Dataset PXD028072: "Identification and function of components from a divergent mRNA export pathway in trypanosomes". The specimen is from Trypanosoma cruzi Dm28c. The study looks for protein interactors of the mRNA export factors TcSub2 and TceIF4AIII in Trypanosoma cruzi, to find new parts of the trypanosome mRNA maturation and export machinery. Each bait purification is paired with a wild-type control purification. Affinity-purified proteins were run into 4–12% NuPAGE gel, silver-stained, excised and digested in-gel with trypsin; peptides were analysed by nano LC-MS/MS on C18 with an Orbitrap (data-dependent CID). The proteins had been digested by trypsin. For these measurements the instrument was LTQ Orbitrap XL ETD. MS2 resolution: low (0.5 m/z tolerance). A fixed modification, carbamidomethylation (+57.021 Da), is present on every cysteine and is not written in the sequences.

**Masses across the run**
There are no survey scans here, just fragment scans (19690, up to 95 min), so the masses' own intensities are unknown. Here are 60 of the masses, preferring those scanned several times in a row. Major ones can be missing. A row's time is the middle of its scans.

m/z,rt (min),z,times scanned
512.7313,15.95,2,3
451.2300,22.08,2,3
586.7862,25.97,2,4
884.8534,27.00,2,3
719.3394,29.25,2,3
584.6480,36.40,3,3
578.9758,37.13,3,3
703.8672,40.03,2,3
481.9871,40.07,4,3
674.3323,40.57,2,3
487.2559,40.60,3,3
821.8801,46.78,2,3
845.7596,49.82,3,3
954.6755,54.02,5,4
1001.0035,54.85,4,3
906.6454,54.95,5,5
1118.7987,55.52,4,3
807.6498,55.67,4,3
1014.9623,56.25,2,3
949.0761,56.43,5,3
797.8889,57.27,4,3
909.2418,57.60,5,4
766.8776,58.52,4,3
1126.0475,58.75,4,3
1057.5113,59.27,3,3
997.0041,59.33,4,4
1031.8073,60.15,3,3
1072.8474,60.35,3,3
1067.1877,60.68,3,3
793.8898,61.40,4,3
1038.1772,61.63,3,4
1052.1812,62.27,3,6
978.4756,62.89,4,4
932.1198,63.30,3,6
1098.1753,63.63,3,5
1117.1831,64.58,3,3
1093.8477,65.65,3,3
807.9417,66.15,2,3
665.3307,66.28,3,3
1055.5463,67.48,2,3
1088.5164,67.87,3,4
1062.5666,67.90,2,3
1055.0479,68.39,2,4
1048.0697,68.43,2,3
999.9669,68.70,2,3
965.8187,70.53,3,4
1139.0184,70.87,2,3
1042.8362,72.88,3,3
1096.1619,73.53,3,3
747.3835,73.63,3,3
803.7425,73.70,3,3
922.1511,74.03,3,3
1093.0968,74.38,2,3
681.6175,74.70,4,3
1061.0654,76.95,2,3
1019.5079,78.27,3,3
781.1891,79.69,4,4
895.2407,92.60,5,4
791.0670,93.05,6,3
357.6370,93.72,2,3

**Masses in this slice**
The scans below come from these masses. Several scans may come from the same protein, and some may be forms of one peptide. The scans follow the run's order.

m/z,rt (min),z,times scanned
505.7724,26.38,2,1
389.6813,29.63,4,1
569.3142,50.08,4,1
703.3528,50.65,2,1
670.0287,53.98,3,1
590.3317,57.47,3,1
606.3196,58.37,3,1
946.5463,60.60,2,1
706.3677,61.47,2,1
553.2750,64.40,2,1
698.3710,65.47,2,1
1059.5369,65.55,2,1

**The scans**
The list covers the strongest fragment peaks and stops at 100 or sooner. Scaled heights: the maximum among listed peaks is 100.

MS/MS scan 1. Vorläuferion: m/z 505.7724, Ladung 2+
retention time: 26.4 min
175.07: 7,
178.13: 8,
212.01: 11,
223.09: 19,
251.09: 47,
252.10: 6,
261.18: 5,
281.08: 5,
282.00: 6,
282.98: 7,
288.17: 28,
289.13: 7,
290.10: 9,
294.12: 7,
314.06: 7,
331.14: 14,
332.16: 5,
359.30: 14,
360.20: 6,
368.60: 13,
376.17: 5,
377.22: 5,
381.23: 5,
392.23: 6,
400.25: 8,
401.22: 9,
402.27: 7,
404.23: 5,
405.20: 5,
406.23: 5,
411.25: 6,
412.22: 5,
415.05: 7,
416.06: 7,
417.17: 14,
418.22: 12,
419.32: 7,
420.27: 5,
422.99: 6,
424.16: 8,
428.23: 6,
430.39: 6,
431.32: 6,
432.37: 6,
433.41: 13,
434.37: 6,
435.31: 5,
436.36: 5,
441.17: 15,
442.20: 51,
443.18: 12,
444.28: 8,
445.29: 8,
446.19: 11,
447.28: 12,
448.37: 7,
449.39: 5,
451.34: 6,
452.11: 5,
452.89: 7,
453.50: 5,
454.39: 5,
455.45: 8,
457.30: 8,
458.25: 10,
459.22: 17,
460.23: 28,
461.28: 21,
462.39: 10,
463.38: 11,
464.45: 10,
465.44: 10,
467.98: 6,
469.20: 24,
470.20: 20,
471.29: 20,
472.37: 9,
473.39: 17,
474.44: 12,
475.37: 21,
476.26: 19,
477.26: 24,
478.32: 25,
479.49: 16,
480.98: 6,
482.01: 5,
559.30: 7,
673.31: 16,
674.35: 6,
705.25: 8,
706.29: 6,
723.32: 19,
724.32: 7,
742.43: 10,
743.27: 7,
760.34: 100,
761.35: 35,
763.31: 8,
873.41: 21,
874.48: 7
Putative peptide: HLSNAAELR, 99%
Protein: N-terminal region of Chorein, a TM vesicle-mediated sorter family protein (C3747_6g529, A0A2V2XI44)
Fragment ions: 175.07 [y1] | 223.09 [a2] | 251.09 [b2] | 288.17 [y2] | 417.17 [y3] | 559.30 [y5] | 673.31 [y6] | 674.35 [y6 13C] | 705.25 [b7-H2O] | 723.32 [b7] | 724.32 [b7 13C] | 760.34 [y7] | 761.35 [y7 13C] | 873.41 [y8] | 874.48 [y8 13C]

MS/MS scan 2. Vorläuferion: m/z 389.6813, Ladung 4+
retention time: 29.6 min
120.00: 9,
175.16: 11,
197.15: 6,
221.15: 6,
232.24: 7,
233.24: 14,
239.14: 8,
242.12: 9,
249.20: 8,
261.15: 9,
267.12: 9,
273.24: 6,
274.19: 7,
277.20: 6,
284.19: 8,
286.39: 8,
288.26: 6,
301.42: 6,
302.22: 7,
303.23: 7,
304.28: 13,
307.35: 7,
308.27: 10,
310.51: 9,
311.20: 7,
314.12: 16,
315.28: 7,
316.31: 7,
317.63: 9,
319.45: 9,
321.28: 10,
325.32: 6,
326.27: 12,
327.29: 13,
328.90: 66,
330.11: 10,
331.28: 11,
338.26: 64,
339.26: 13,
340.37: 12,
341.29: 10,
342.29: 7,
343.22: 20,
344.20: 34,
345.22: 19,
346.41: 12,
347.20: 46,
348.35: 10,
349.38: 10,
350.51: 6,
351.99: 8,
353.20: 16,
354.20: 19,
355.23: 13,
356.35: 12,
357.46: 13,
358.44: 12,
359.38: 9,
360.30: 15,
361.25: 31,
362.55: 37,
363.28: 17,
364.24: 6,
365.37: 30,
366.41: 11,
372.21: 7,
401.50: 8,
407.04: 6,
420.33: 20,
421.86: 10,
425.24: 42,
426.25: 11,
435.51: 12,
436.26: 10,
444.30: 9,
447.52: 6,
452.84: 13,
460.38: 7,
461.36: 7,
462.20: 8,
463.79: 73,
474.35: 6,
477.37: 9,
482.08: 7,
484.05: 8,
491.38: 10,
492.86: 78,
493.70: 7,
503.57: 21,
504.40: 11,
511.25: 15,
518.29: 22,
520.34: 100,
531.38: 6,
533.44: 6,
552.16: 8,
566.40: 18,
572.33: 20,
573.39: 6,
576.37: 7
Putative peptide: HESHEHINFSYR, 99%
Protein: N-terminal region of Chorein, a TM vesicle-mediated sorter family protein (C3747_6g529, A0A2V2XI44)
Fragment ions: 120.00 [Imm-F] | 175.16 [y1] | 239.14 [a2] | 267.12 [b2] | 328.90 [b8^3+] | 338.26 [y2] | 354.20 [b3] | 425.24 [y3] | 426.25 [y3 13C] | 491.38 [b4] | 492.86 [b8^2+] | 566.40 [b9^2+] | 572.33 [y4] | 573.39 [y4 13C]

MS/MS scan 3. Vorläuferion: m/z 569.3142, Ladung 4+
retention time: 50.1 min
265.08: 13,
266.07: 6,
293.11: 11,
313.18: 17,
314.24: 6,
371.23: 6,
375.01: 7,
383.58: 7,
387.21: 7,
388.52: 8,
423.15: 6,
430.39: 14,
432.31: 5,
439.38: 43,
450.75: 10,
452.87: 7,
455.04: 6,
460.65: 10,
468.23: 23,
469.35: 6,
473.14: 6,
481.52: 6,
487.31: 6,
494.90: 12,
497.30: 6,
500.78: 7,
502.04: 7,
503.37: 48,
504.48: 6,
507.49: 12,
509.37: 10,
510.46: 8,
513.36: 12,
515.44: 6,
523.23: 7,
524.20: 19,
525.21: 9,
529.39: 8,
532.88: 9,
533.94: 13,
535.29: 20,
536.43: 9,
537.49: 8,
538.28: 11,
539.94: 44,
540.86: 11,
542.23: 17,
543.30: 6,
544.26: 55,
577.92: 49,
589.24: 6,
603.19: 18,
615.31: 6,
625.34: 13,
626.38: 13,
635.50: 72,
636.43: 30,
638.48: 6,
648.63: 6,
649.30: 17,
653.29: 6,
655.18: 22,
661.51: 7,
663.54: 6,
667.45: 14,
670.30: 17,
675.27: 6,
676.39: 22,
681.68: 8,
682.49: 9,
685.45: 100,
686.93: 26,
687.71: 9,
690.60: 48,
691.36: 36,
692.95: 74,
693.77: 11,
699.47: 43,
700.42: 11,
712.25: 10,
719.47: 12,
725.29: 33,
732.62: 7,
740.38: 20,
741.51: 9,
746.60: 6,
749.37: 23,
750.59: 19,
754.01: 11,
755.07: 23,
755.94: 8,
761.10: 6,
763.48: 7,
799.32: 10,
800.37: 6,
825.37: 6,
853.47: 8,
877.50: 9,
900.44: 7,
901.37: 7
Putative peptide: TPLRPALQQDGPFLDTHLVR, 99%
Protein: N-terminal region of Chorein, a TM vesicle-mediated sorter family protein (C3747_6g529, A0A2V2XI44)
Fragment ions: 313.18 [y5^2+] | 387.21 [y3] | 439.38 [b8^2+] | 468.23 [b4] | 469.35 [b4 13C] | 503.37 [b9^2+] | 524.20 [y4] | 525.21 [y4 13C] | 577.92 [y10^2+] | 589.24 [b11^2+] | 625.34 [y5] | 635.50 [y11^2+] | 692.95 [y18^3+] | 699.47 [y12^2+] | 725.29 [y19^3+] | 740.38 [y6] | 741.51 [y6 13C] | 749.37 [b7] | 763.48 [y13^2+] | 825.37 [b15^2+] | 853.47 [y7] | 877.50 [b8]

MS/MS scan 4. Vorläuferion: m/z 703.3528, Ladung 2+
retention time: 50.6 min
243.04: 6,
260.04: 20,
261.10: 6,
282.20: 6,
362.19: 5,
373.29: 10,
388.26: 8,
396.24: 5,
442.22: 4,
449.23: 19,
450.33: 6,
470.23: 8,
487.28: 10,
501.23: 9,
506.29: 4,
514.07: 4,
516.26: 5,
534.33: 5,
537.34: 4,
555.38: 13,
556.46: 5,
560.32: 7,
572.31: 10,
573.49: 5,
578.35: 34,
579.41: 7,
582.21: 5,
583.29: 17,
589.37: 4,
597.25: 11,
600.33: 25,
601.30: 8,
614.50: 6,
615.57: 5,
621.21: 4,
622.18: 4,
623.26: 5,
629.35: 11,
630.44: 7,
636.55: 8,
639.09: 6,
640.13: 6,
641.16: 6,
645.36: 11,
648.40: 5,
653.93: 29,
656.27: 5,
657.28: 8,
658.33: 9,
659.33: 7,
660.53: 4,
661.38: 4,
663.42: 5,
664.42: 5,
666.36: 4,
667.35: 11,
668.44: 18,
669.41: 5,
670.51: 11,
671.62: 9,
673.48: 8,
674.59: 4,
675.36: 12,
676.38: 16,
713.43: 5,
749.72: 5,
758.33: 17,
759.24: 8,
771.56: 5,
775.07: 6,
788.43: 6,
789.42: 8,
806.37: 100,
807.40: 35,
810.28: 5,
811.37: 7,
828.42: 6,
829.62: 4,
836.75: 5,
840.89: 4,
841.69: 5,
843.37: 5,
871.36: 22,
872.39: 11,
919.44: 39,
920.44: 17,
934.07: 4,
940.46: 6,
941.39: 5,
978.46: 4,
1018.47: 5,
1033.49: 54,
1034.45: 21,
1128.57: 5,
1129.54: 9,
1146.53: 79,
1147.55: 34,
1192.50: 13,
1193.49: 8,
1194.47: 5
Putative peptide: VCLNLLDESTNK, 99%
Protein: N-terminal region of Chorein, a TM vesicle-mediated sorter family protein (C3747_6g529, A0A2V2XI44)
Fragment ions: 260.04 [b2] | 261.10 [y2] | 362.19 [y3] | 373.29 [b3] | 449.23 [y4] | 450.33 [y4 13C] | 470.23 [b4-NH3] | 487.28 [b4] | 560.32 [y5-H2O] | 572.31 [a5] | 578.35 [y5] | 579.41 [y5 13C] | 582.21 [b5-H2O] | 583.29 [b5-NH3] | 600.33 [b5] | 601.30 [b5 13C] | 653.93 [y11^2+] | 675.36 [y6-H2O] | 713.43 [b6] | 788.43 [y7-H2O] | 789.42 [y7-NH3] | 806.37 [y7] | 807.40 [y7 13C] | 811.37 [b7-NH3] | 828.42 [b7] | 919.44 [y8] | 920.44 [y8 13C] | 940.46 [b8-NH3] | 1033.49 [y9] | 1034.45 [y9 13C] | 1129.54 [y10-NH3] | 1146.53 [y10] | 1147.55 [y10 13C]

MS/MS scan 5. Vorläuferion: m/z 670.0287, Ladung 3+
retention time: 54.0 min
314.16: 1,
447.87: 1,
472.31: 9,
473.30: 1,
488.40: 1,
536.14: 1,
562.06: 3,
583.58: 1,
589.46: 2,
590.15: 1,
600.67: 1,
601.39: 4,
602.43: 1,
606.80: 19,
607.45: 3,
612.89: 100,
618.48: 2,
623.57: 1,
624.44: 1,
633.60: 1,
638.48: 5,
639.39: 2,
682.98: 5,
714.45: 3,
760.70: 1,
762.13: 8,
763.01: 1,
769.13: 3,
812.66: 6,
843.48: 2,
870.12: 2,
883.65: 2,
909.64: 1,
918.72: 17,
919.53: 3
Putative peptide: TAPDTPIRVDVELEPSLR, 99%
Protein: N-terminal region of Chorein, a TM vesicle-mediated sorter family protein (C3747_6g529, A0A2V2XI44)
Fragment ions: 472.31 [y4] | 473.30 [y4 13C] | 601.39 [y5] | 602.43 [y5 13C] | 606.80 [y16-H2O^3+] | 612.89 [y16^3+] | 714.45 [y6] | 762.13 [y13^2+] | 769.13 [b14^2+] | 812.66 [y14^2+] | 918.72 [y16^2+]

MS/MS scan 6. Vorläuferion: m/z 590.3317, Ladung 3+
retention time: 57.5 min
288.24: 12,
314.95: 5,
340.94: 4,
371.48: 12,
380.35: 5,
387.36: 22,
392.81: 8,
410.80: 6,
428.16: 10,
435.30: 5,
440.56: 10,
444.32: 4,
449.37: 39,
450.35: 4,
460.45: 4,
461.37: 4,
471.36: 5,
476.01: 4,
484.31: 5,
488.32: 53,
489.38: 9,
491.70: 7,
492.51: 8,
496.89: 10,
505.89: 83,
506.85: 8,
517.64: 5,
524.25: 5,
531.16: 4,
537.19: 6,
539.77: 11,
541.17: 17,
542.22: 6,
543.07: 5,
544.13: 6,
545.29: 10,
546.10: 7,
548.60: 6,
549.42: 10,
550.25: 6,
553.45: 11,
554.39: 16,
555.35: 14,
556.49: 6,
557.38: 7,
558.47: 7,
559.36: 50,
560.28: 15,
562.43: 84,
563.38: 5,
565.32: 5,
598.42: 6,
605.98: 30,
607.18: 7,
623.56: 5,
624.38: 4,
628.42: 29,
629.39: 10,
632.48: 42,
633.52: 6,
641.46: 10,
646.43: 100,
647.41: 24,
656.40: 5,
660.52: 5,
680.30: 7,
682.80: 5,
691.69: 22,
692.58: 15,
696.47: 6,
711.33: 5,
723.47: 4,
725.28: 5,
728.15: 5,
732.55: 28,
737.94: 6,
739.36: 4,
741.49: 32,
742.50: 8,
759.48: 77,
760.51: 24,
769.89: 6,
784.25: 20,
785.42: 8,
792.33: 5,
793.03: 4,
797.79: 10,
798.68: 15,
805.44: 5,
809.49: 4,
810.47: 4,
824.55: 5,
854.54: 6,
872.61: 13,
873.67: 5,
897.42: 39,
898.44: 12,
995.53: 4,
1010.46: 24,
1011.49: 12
Putative peptide: DAKEPDQLILSATVIR, 99%
Protein: N-terminal region of Chorein, a TM vesicle-mediated sorter family protein (C3747_6g529, A0A2V2XI44)
Fragment ions: 288.24 [y2] | 387.36 [y3] | 392.81 [b7^2+] | 449.37 [b8^2+] | 488.32 [y4] | 489.38 [y4 13C] | 496.89 [b9-H2O^2+] | 505.89 [b9^2+] | 524.25 [b5-NH3] | 541.17 [b5] | 542.22 [b5 13C] | 553.45 [b10-H2O^2+] | 557.38 [y10^2+] | 559.36 [y5] | 560.28 [y5 13C] | 562.43 [b10^2+] | 605.98 [b11^2+] | 628.42 [y6-H2O] | 632.48 [b12-H2O^2+] | 641.46 [b12^2+] | 646.43 [y6] | 647.41 [y6 13C] | 732.55 [b14-H2O^2+] | 741.49 [b14^2+] | 759.48 [y7] | 760.51 [y7 13C] | 784.25 [b7] | 785.42 [b7 13C] | 797.79 [b15^2+] | 872.61 [y8] | 873.67 [y8 13C] | 897.42 [b8] | 898.44 [b8 13C] | 1010.46 [b9] | 1011.49 [b9 13C]

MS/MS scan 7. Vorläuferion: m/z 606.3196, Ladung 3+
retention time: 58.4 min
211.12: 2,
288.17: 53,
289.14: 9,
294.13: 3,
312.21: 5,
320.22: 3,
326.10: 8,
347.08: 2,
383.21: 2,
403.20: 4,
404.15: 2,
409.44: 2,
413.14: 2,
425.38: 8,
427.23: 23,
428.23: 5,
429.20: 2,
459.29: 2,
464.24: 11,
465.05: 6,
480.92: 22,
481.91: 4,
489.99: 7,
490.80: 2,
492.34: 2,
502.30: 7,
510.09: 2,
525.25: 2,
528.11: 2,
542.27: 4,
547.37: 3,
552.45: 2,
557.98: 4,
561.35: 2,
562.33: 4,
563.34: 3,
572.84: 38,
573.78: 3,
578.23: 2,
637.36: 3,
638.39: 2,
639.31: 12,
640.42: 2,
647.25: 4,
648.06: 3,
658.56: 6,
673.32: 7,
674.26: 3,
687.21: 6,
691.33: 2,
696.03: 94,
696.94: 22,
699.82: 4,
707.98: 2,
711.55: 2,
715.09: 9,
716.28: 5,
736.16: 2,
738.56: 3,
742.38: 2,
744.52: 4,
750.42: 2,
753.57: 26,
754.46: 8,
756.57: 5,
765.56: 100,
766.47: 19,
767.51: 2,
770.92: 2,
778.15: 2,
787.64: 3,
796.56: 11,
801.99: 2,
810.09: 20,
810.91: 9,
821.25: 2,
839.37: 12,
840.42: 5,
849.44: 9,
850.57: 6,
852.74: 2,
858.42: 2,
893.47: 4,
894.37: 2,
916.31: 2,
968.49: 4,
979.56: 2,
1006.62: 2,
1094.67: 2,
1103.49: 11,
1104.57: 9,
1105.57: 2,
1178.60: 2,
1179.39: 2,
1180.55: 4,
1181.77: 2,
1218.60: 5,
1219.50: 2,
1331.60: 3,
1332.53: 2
Putative peptide: TPLDPLSDEPLHVDLR, 99%
Protein: N-terminal region of Chorein, a TM vesicle-mediated sorter family protein (C3747_6g529, A0A2V2XI44)
Fragment ions: 288.17 [y2] | 294.13 [b3-H2O] | 312.21 [b3] | 403.20 [y3] | 425.38 [y7^2+] | 427.23 [b4] | 428.23 [b4 13C] | 464.24 [y12^3+] | 480.92 [y8-H2O^2+] | 502.30 [y4] | 547.37 [y9^2+] | 572.84 [y15^3+] | 637.36 [b6] | 639.31 [y5] | 640.42 [y5 13C] | 647.25 [y11^2+] | 696.03 [y12^2+] | 707.98 [b13^2+] | 753.57 [y13^2+] | 765.56 [b14^2+] | 810.09 [y14^2+] | 839.37 [b8] | 840.42 [b8 13C] | 849.44 [y7] | 850.57 [y7 13C] | 968.49 [b9] | 1178.60 [b11] | 1180.55 [y10]

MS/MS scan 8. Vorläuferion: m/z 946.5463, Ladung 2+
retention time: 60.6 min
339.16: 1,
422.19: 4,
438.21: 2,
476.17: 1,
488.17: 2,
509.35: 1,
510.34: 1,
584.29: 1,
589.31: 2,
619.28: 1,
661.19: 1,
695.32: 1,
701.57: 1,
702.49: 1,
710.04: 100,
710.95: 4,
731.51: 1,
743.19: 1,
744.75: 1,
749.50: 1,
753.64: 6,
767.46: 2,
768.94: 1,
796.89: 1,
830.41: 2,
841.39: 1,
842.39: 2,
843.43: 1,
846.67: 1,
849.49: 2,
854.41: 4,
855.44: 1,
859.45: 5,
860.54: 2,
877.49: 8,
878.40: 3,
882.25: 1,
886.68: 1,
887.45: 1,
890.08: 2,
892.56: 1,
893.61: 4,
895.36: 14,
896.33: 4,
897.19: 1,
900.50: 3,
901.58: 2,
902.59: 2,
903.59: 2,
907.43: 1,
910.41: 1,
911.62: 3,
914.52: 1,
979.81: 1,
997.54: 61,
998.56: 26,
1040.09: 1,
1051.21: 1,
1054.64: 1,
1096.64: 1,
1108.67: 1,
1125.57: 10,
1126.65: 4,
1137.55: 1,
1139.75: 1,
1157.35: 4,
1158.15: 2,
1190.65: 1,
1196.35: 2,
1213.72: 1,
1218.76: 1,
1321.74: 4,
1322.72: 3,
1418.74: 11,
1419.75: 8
Putative peptide: VTVSSPPVQPPTLLTSLR, 99%
Protein: N-terminal region of Chorein, a TM vesicle-mediated sorter family protein (C3747_6g529, A0A2V2XI44)
Fragment ions: 710.04 [y13^2+] | 753.64 [y14^2+] | 877.49 [b9-H2O] | 895.36 [b9] | 896.33 [b9 13C] | 900.50 [y8] | 901.58 [y8 13C] | 997.54 [y9] | 998.56 [y9 13C] | 1125.57 [y10] | 1126.65 [y10 13C] | 1321.74 [y12] | 1322.72 [y12 13C] | 1418.74 [y13] | 1419.75 [y13 13C]

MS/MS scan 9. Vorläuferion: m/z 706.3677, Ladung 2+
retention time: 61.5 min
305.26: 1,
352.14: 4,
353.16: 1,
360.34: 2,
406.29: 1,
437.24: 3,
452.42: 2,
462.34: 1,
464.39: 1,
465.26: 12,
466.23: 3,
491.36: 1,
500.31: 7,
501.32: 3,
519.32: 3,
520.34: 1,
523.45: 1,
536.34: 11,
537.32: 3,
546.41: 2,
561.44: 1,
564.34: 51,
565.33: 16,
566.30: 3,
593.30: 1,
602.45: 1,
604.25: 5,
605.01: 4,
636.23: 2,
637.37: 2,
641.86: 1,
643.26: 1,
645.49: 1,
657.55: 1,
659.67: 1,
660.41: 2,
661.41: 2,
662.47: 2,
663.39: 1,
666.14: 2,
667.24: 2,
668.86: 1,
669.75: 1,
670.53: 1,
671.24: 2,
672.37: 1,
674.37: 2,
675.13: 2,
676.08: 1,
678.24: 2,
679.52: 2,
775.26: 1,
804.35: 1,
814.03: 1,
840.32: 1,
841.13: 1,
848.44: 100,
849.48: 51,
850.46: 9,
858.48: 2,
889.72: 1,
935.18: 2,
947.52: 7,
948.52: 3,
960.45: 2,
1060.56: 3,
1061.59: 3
Putative peptide: GFM[+15.9949]LVPEVAFSAK, 99%
Protein: N-terminal region of Chorein, a TM vesicle-mediated sorter family protein (C3747_6g529, A0A2V2XI44)
Fragment ions: 352.14 [b3] | 353.16 [b3 13C] | 437.24 [a4] | 465.26 [b4] | 466.23 [b4 13C] | 536.34 [a5] | 546.41 [b5-H2O] | 564.34 [b5] | 565.33 [b5 13C] | 848.44 [y8] | 849.48 [y8 13C] | 947.52 [y9] | 948.52 [y9 13C] | 1060.56 [y10] | 1061.59 [y10 13C]

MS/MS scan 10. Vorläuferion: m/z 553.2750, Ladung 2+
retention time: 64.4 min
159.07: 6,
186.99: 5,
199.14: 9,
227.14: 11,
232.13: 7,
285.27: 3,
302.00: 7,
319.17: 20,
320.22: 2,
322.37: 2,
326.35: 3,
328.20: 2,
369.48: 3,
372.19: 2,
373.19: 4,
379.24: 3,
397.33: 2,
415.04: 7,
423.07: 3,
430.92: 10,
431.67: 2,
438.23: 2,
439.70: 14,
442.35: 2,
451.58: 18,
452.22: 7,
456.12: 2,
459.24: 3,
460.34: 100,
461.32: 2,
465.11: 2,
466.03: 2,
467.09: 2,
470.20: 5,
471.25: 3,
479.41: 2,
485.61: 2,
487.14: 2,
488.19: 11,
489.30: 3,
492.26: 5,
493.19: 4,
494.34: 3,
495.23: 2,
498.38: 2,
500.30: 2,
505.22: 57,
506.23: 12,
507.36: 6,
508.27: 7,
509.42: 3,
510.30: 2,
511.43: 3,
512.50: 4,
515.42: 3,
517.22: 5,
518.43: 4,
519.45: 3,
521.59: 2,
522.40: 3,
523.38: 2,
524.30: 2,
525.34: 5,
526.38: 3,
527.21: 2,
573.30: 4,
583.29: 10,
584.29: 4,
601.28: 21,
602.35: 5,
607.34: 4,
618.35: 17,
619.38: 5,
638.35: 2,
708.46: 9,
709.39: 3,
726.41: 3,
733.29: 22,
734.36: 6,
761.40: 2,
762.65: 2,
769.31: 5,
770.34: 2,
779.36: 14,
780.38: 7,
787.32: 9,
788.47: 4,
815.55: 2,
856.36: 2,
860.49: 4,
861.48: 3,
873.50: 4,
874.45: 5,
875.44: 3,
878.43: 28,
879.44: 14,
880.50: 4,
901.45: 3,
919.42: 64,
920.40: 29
Putative peptide: SVWDLWSGR, 99%
Protein: N-terminal region of Chorein, a TM vesicle-mediated sorter family protein (C3747_6g529, A0A2V2XI44)
Fragment ions: 186.99 [b2] | 232.13 [y2] | 319.17 [y3] | 373.19 [b3] | 460.34 [y7^2+] | 470.20 [b4-H2O] | 488.19 [b4] | 489.30 [b4 13C] | 505.22 [y4] | 506.23 [y4 13C] | 573.30 [a5] | 583.29 [b5-H2O] | 584.29 [b5-H2O 13C] | 601.28 [b5] | 602.35 [b5 13C] | 618.35 [y5] | 619.38 [y5 13C] | 733.29 [y6] | 734.36 [y6 13C] | 769.31 [b6-H2O] | 770.34 [b6-H2O 13C] | 787.32 [b6] | 788.47 [b6 13C] | 874.45 [b7] | 875.44 [b7 13C] | 901.45 [y7-H2O] | 919.42 [y7] | 920.40 [y7 13C]

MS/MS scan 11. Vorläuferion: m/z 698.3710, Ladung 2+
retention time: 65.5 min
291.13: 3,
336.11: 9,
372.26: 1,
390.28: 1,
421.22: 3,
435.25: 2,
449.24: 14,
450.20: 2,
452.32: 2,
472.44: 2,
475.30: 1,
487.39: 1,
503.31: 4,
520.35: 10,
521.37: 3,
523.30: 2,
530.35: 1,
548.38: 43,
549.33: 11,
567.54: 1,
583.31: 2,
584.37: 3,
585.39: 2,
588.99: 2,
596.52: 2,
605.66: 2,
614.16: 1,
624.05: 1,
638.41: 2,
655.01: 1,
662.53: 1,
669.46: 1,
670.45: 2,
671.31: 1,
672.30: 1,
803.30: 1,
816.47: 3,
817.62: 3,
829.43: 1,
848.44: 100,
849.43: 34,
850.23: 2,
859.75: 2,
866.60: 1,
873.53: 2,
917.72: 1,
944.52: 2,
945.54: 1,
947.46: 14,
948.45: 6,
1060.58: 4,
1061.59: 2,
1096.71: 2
Against scan 9, the neutral mass is about 15.99 Da lighter. Shared peaks include that scan's y8, y9 and y10. Moved by the same mass: scan 9's b3 to 336.11, b4 to 449.24, b5 to 548.38.
Putative peptide: GFMLVPEVAFSAK, 99%
Protein: N-terminal region of Chorein, a TM vesicle-mediated sorter family protein (C3747_6g529, A0A2V2XI44)
Fragment ions: 336.11 [b3] | 421.22 [a4] | 449.24 [b4] | 450.20 [b4 13C] | 452.32 [y4] | 520.35 [a5] | 548.38 [b5] | 549.33 [b5 13C] | 596.52 [y11^2+] | 848.44 [y8] | 849.43 [y8 13C] | 944.52 [b9] | 945.54 [b9 13C] | 947.46 [y9] | 948.45 [y9 13C] | 1060.58 [y10] | 1061.59 [y10 13C]

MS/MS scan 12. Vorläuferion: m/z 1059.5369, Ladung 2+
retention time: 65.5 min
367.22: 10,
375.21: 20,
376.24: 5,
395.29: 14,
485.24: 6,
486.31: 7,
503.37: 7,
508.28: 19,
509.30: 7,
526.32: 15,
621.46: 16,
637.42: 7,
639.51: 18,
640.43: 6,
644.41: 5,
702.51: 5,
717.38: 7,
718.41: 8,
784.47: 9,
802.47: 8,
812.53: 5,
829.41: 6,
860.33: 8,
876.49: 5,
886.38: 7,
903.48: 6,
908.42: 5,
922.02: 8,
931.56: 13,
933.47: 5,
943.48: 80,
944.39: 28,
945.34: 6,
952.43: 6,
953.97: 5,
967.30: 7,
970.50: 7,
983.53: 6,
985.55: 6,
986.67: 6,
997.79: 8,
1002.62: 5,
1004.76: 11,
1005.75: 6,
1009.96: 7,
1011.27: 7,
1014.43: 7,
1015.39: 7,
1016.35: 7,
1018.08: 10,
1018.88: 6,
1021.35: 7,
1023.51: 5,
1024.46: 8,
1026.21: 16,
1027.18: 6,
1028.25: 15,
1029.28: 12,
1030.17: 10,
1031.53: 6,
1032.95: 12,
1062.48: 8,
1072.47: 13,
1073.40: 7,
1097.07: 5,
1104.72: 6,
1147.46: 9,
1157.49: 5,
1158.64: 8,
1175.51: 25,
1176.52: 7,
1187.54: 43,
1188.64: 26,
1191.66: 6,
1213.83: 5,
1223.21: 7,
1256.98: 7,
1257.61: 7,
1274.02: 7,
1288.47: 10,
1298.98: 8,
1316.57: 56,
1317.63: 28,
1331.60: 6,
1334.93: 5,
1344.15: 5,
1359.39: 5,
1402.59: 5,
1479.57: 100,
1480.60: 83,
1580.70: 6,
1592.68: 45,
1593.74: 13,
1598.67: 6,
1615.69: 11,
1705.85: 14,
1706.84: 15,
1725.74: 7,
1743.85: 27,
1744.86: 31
Putative peptide: ELGILIYEDEPETLQPMK, 99%
Protein: N-terminal region of Chorein, a TM vesicle-mediated sorter family protein (C3747_6g529, A0A2V2XI44)
Fragment ions: 375.21 [y3] | 376.24 [y3 13C] | 395.29 [b4-H2O] | 485.24 [y4-H2O] | 486.31 [y4-NH3] | 503.37 [y4] | 508.28 [b5-H2O] | 526.32 [b5] | 621.46 [b6-H2O] | 639.51 [b6] | 640.43 [b6 13C] | 717.38 [y6] | 784.47 [b7-H2O] | 802.47 [b7] | 829.41 [y7-NH3] | 903.48 [a8] | 931.56 [b8] | 943.48 [y8] | 944.39 [y8 13C] | 1072.47 [y9] | 1073.40 [y9 13C] | 1157.49 [b10-H2O] | 1175.51 [b10] | 1176.52 [b10 13C] | 1187.54 [y10] | 1188.64 [y10 13C] | 1316.57 [y11] | 1317.63 [y11 13C] | 1479.57 [y12] | 1480.60 [y12 13C] | 1592.68 [y13] | 1593.74 [y13 13C] | 1615.69 [b14] | 1705.85 [y14] | 1706.84 [y14 13C] | 1725.74 [b15-H2O] | 1743.85 [b15] | 1744.86 [b15 13C]

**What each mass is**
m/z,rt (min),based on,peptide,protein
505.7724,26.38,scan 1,HLSNAAELR,"N-terminal region of Chorein, a TM vesicle-mediated sorter family protein (A0A2V2XI44)"
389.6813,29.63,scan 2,HESHEHINFSYR,"N-terminal region of Chorein, a TM vesicle-mediated sorter family protein (A0A2V2XI44)"
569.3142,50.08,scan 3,TPLRPALQQDGPFLDTHLVR,"N-terminal region of Chorein, a TM vesicle-mediated sorter family protein (A0A2V2XI44)"
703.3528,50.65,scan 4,VCLNLLDESTNK,"N-terminal region of Chorein, a TM vesicle-mediated sorter family protein (A0A2V2XI44)"
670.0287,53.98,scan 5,TAPDTPIRVDVELEPSLR,"N-terminal region of Chorein, a TM vesicle-mediated sorter family protein (A0A2V2XI44)"
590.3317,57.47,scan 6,DAKEPDQLILSATVIR,"N-terminal region of Chorein, a TM vesicle-mediated sorter family protein (A0A2V2XI44)"
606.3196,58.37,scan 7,TPLDPLSDEPLHVDLR,"N-terminal region of Chorein, a TM vesicle-mediated sorter family protein (A0A2V2XI44)"
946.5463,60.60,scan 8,VTVSSPPVQPPTLLTSLR,"N-terminal region of Chorein, a TM vesicle-mediated sorter family protein (A0A2V2XI44)"
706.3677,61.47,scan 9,GFM[+15.9949]LVPEVAFSAK,"N-terminal region of Chorein, a TM vesicle-mediated sorter family protein (A0A2V2XI44)"
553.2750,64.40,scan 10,SVWDLWSGR,"N-terminal region of Chorein, a TM vesicle-mediated sorter family protein (A0A2V2XI44)"
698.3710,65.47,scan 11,GFMLVPEVAFSAK,"N-terminal region of Chorein, a TM vesicle-mediated sorter family protein (A0A2V2XI44)"
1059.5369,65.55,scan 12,ELGILIYEDEPETLQPMK,"N-terminal region of Chorein, a TM vesicle-mediated sorter family protein (A0A2V2XI44)"

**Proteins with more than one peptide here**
- Scans 1, 2, 3, 4, 5, 6, 7, 8, 9, 10, 11 and 12: 11 peptides of N-terminal region of Chorein, a TM vesicle-mediated sorter family protein (C3747_6g529, A0A2V2XI44). These scans cover residues 875-887, 1020-1037, 1072-1087, 1092-1109, 1309-1340, 1358-1366, 1415-1432, 1522-1537, 1647-1658 and 1737-1745 of its 4888 residues.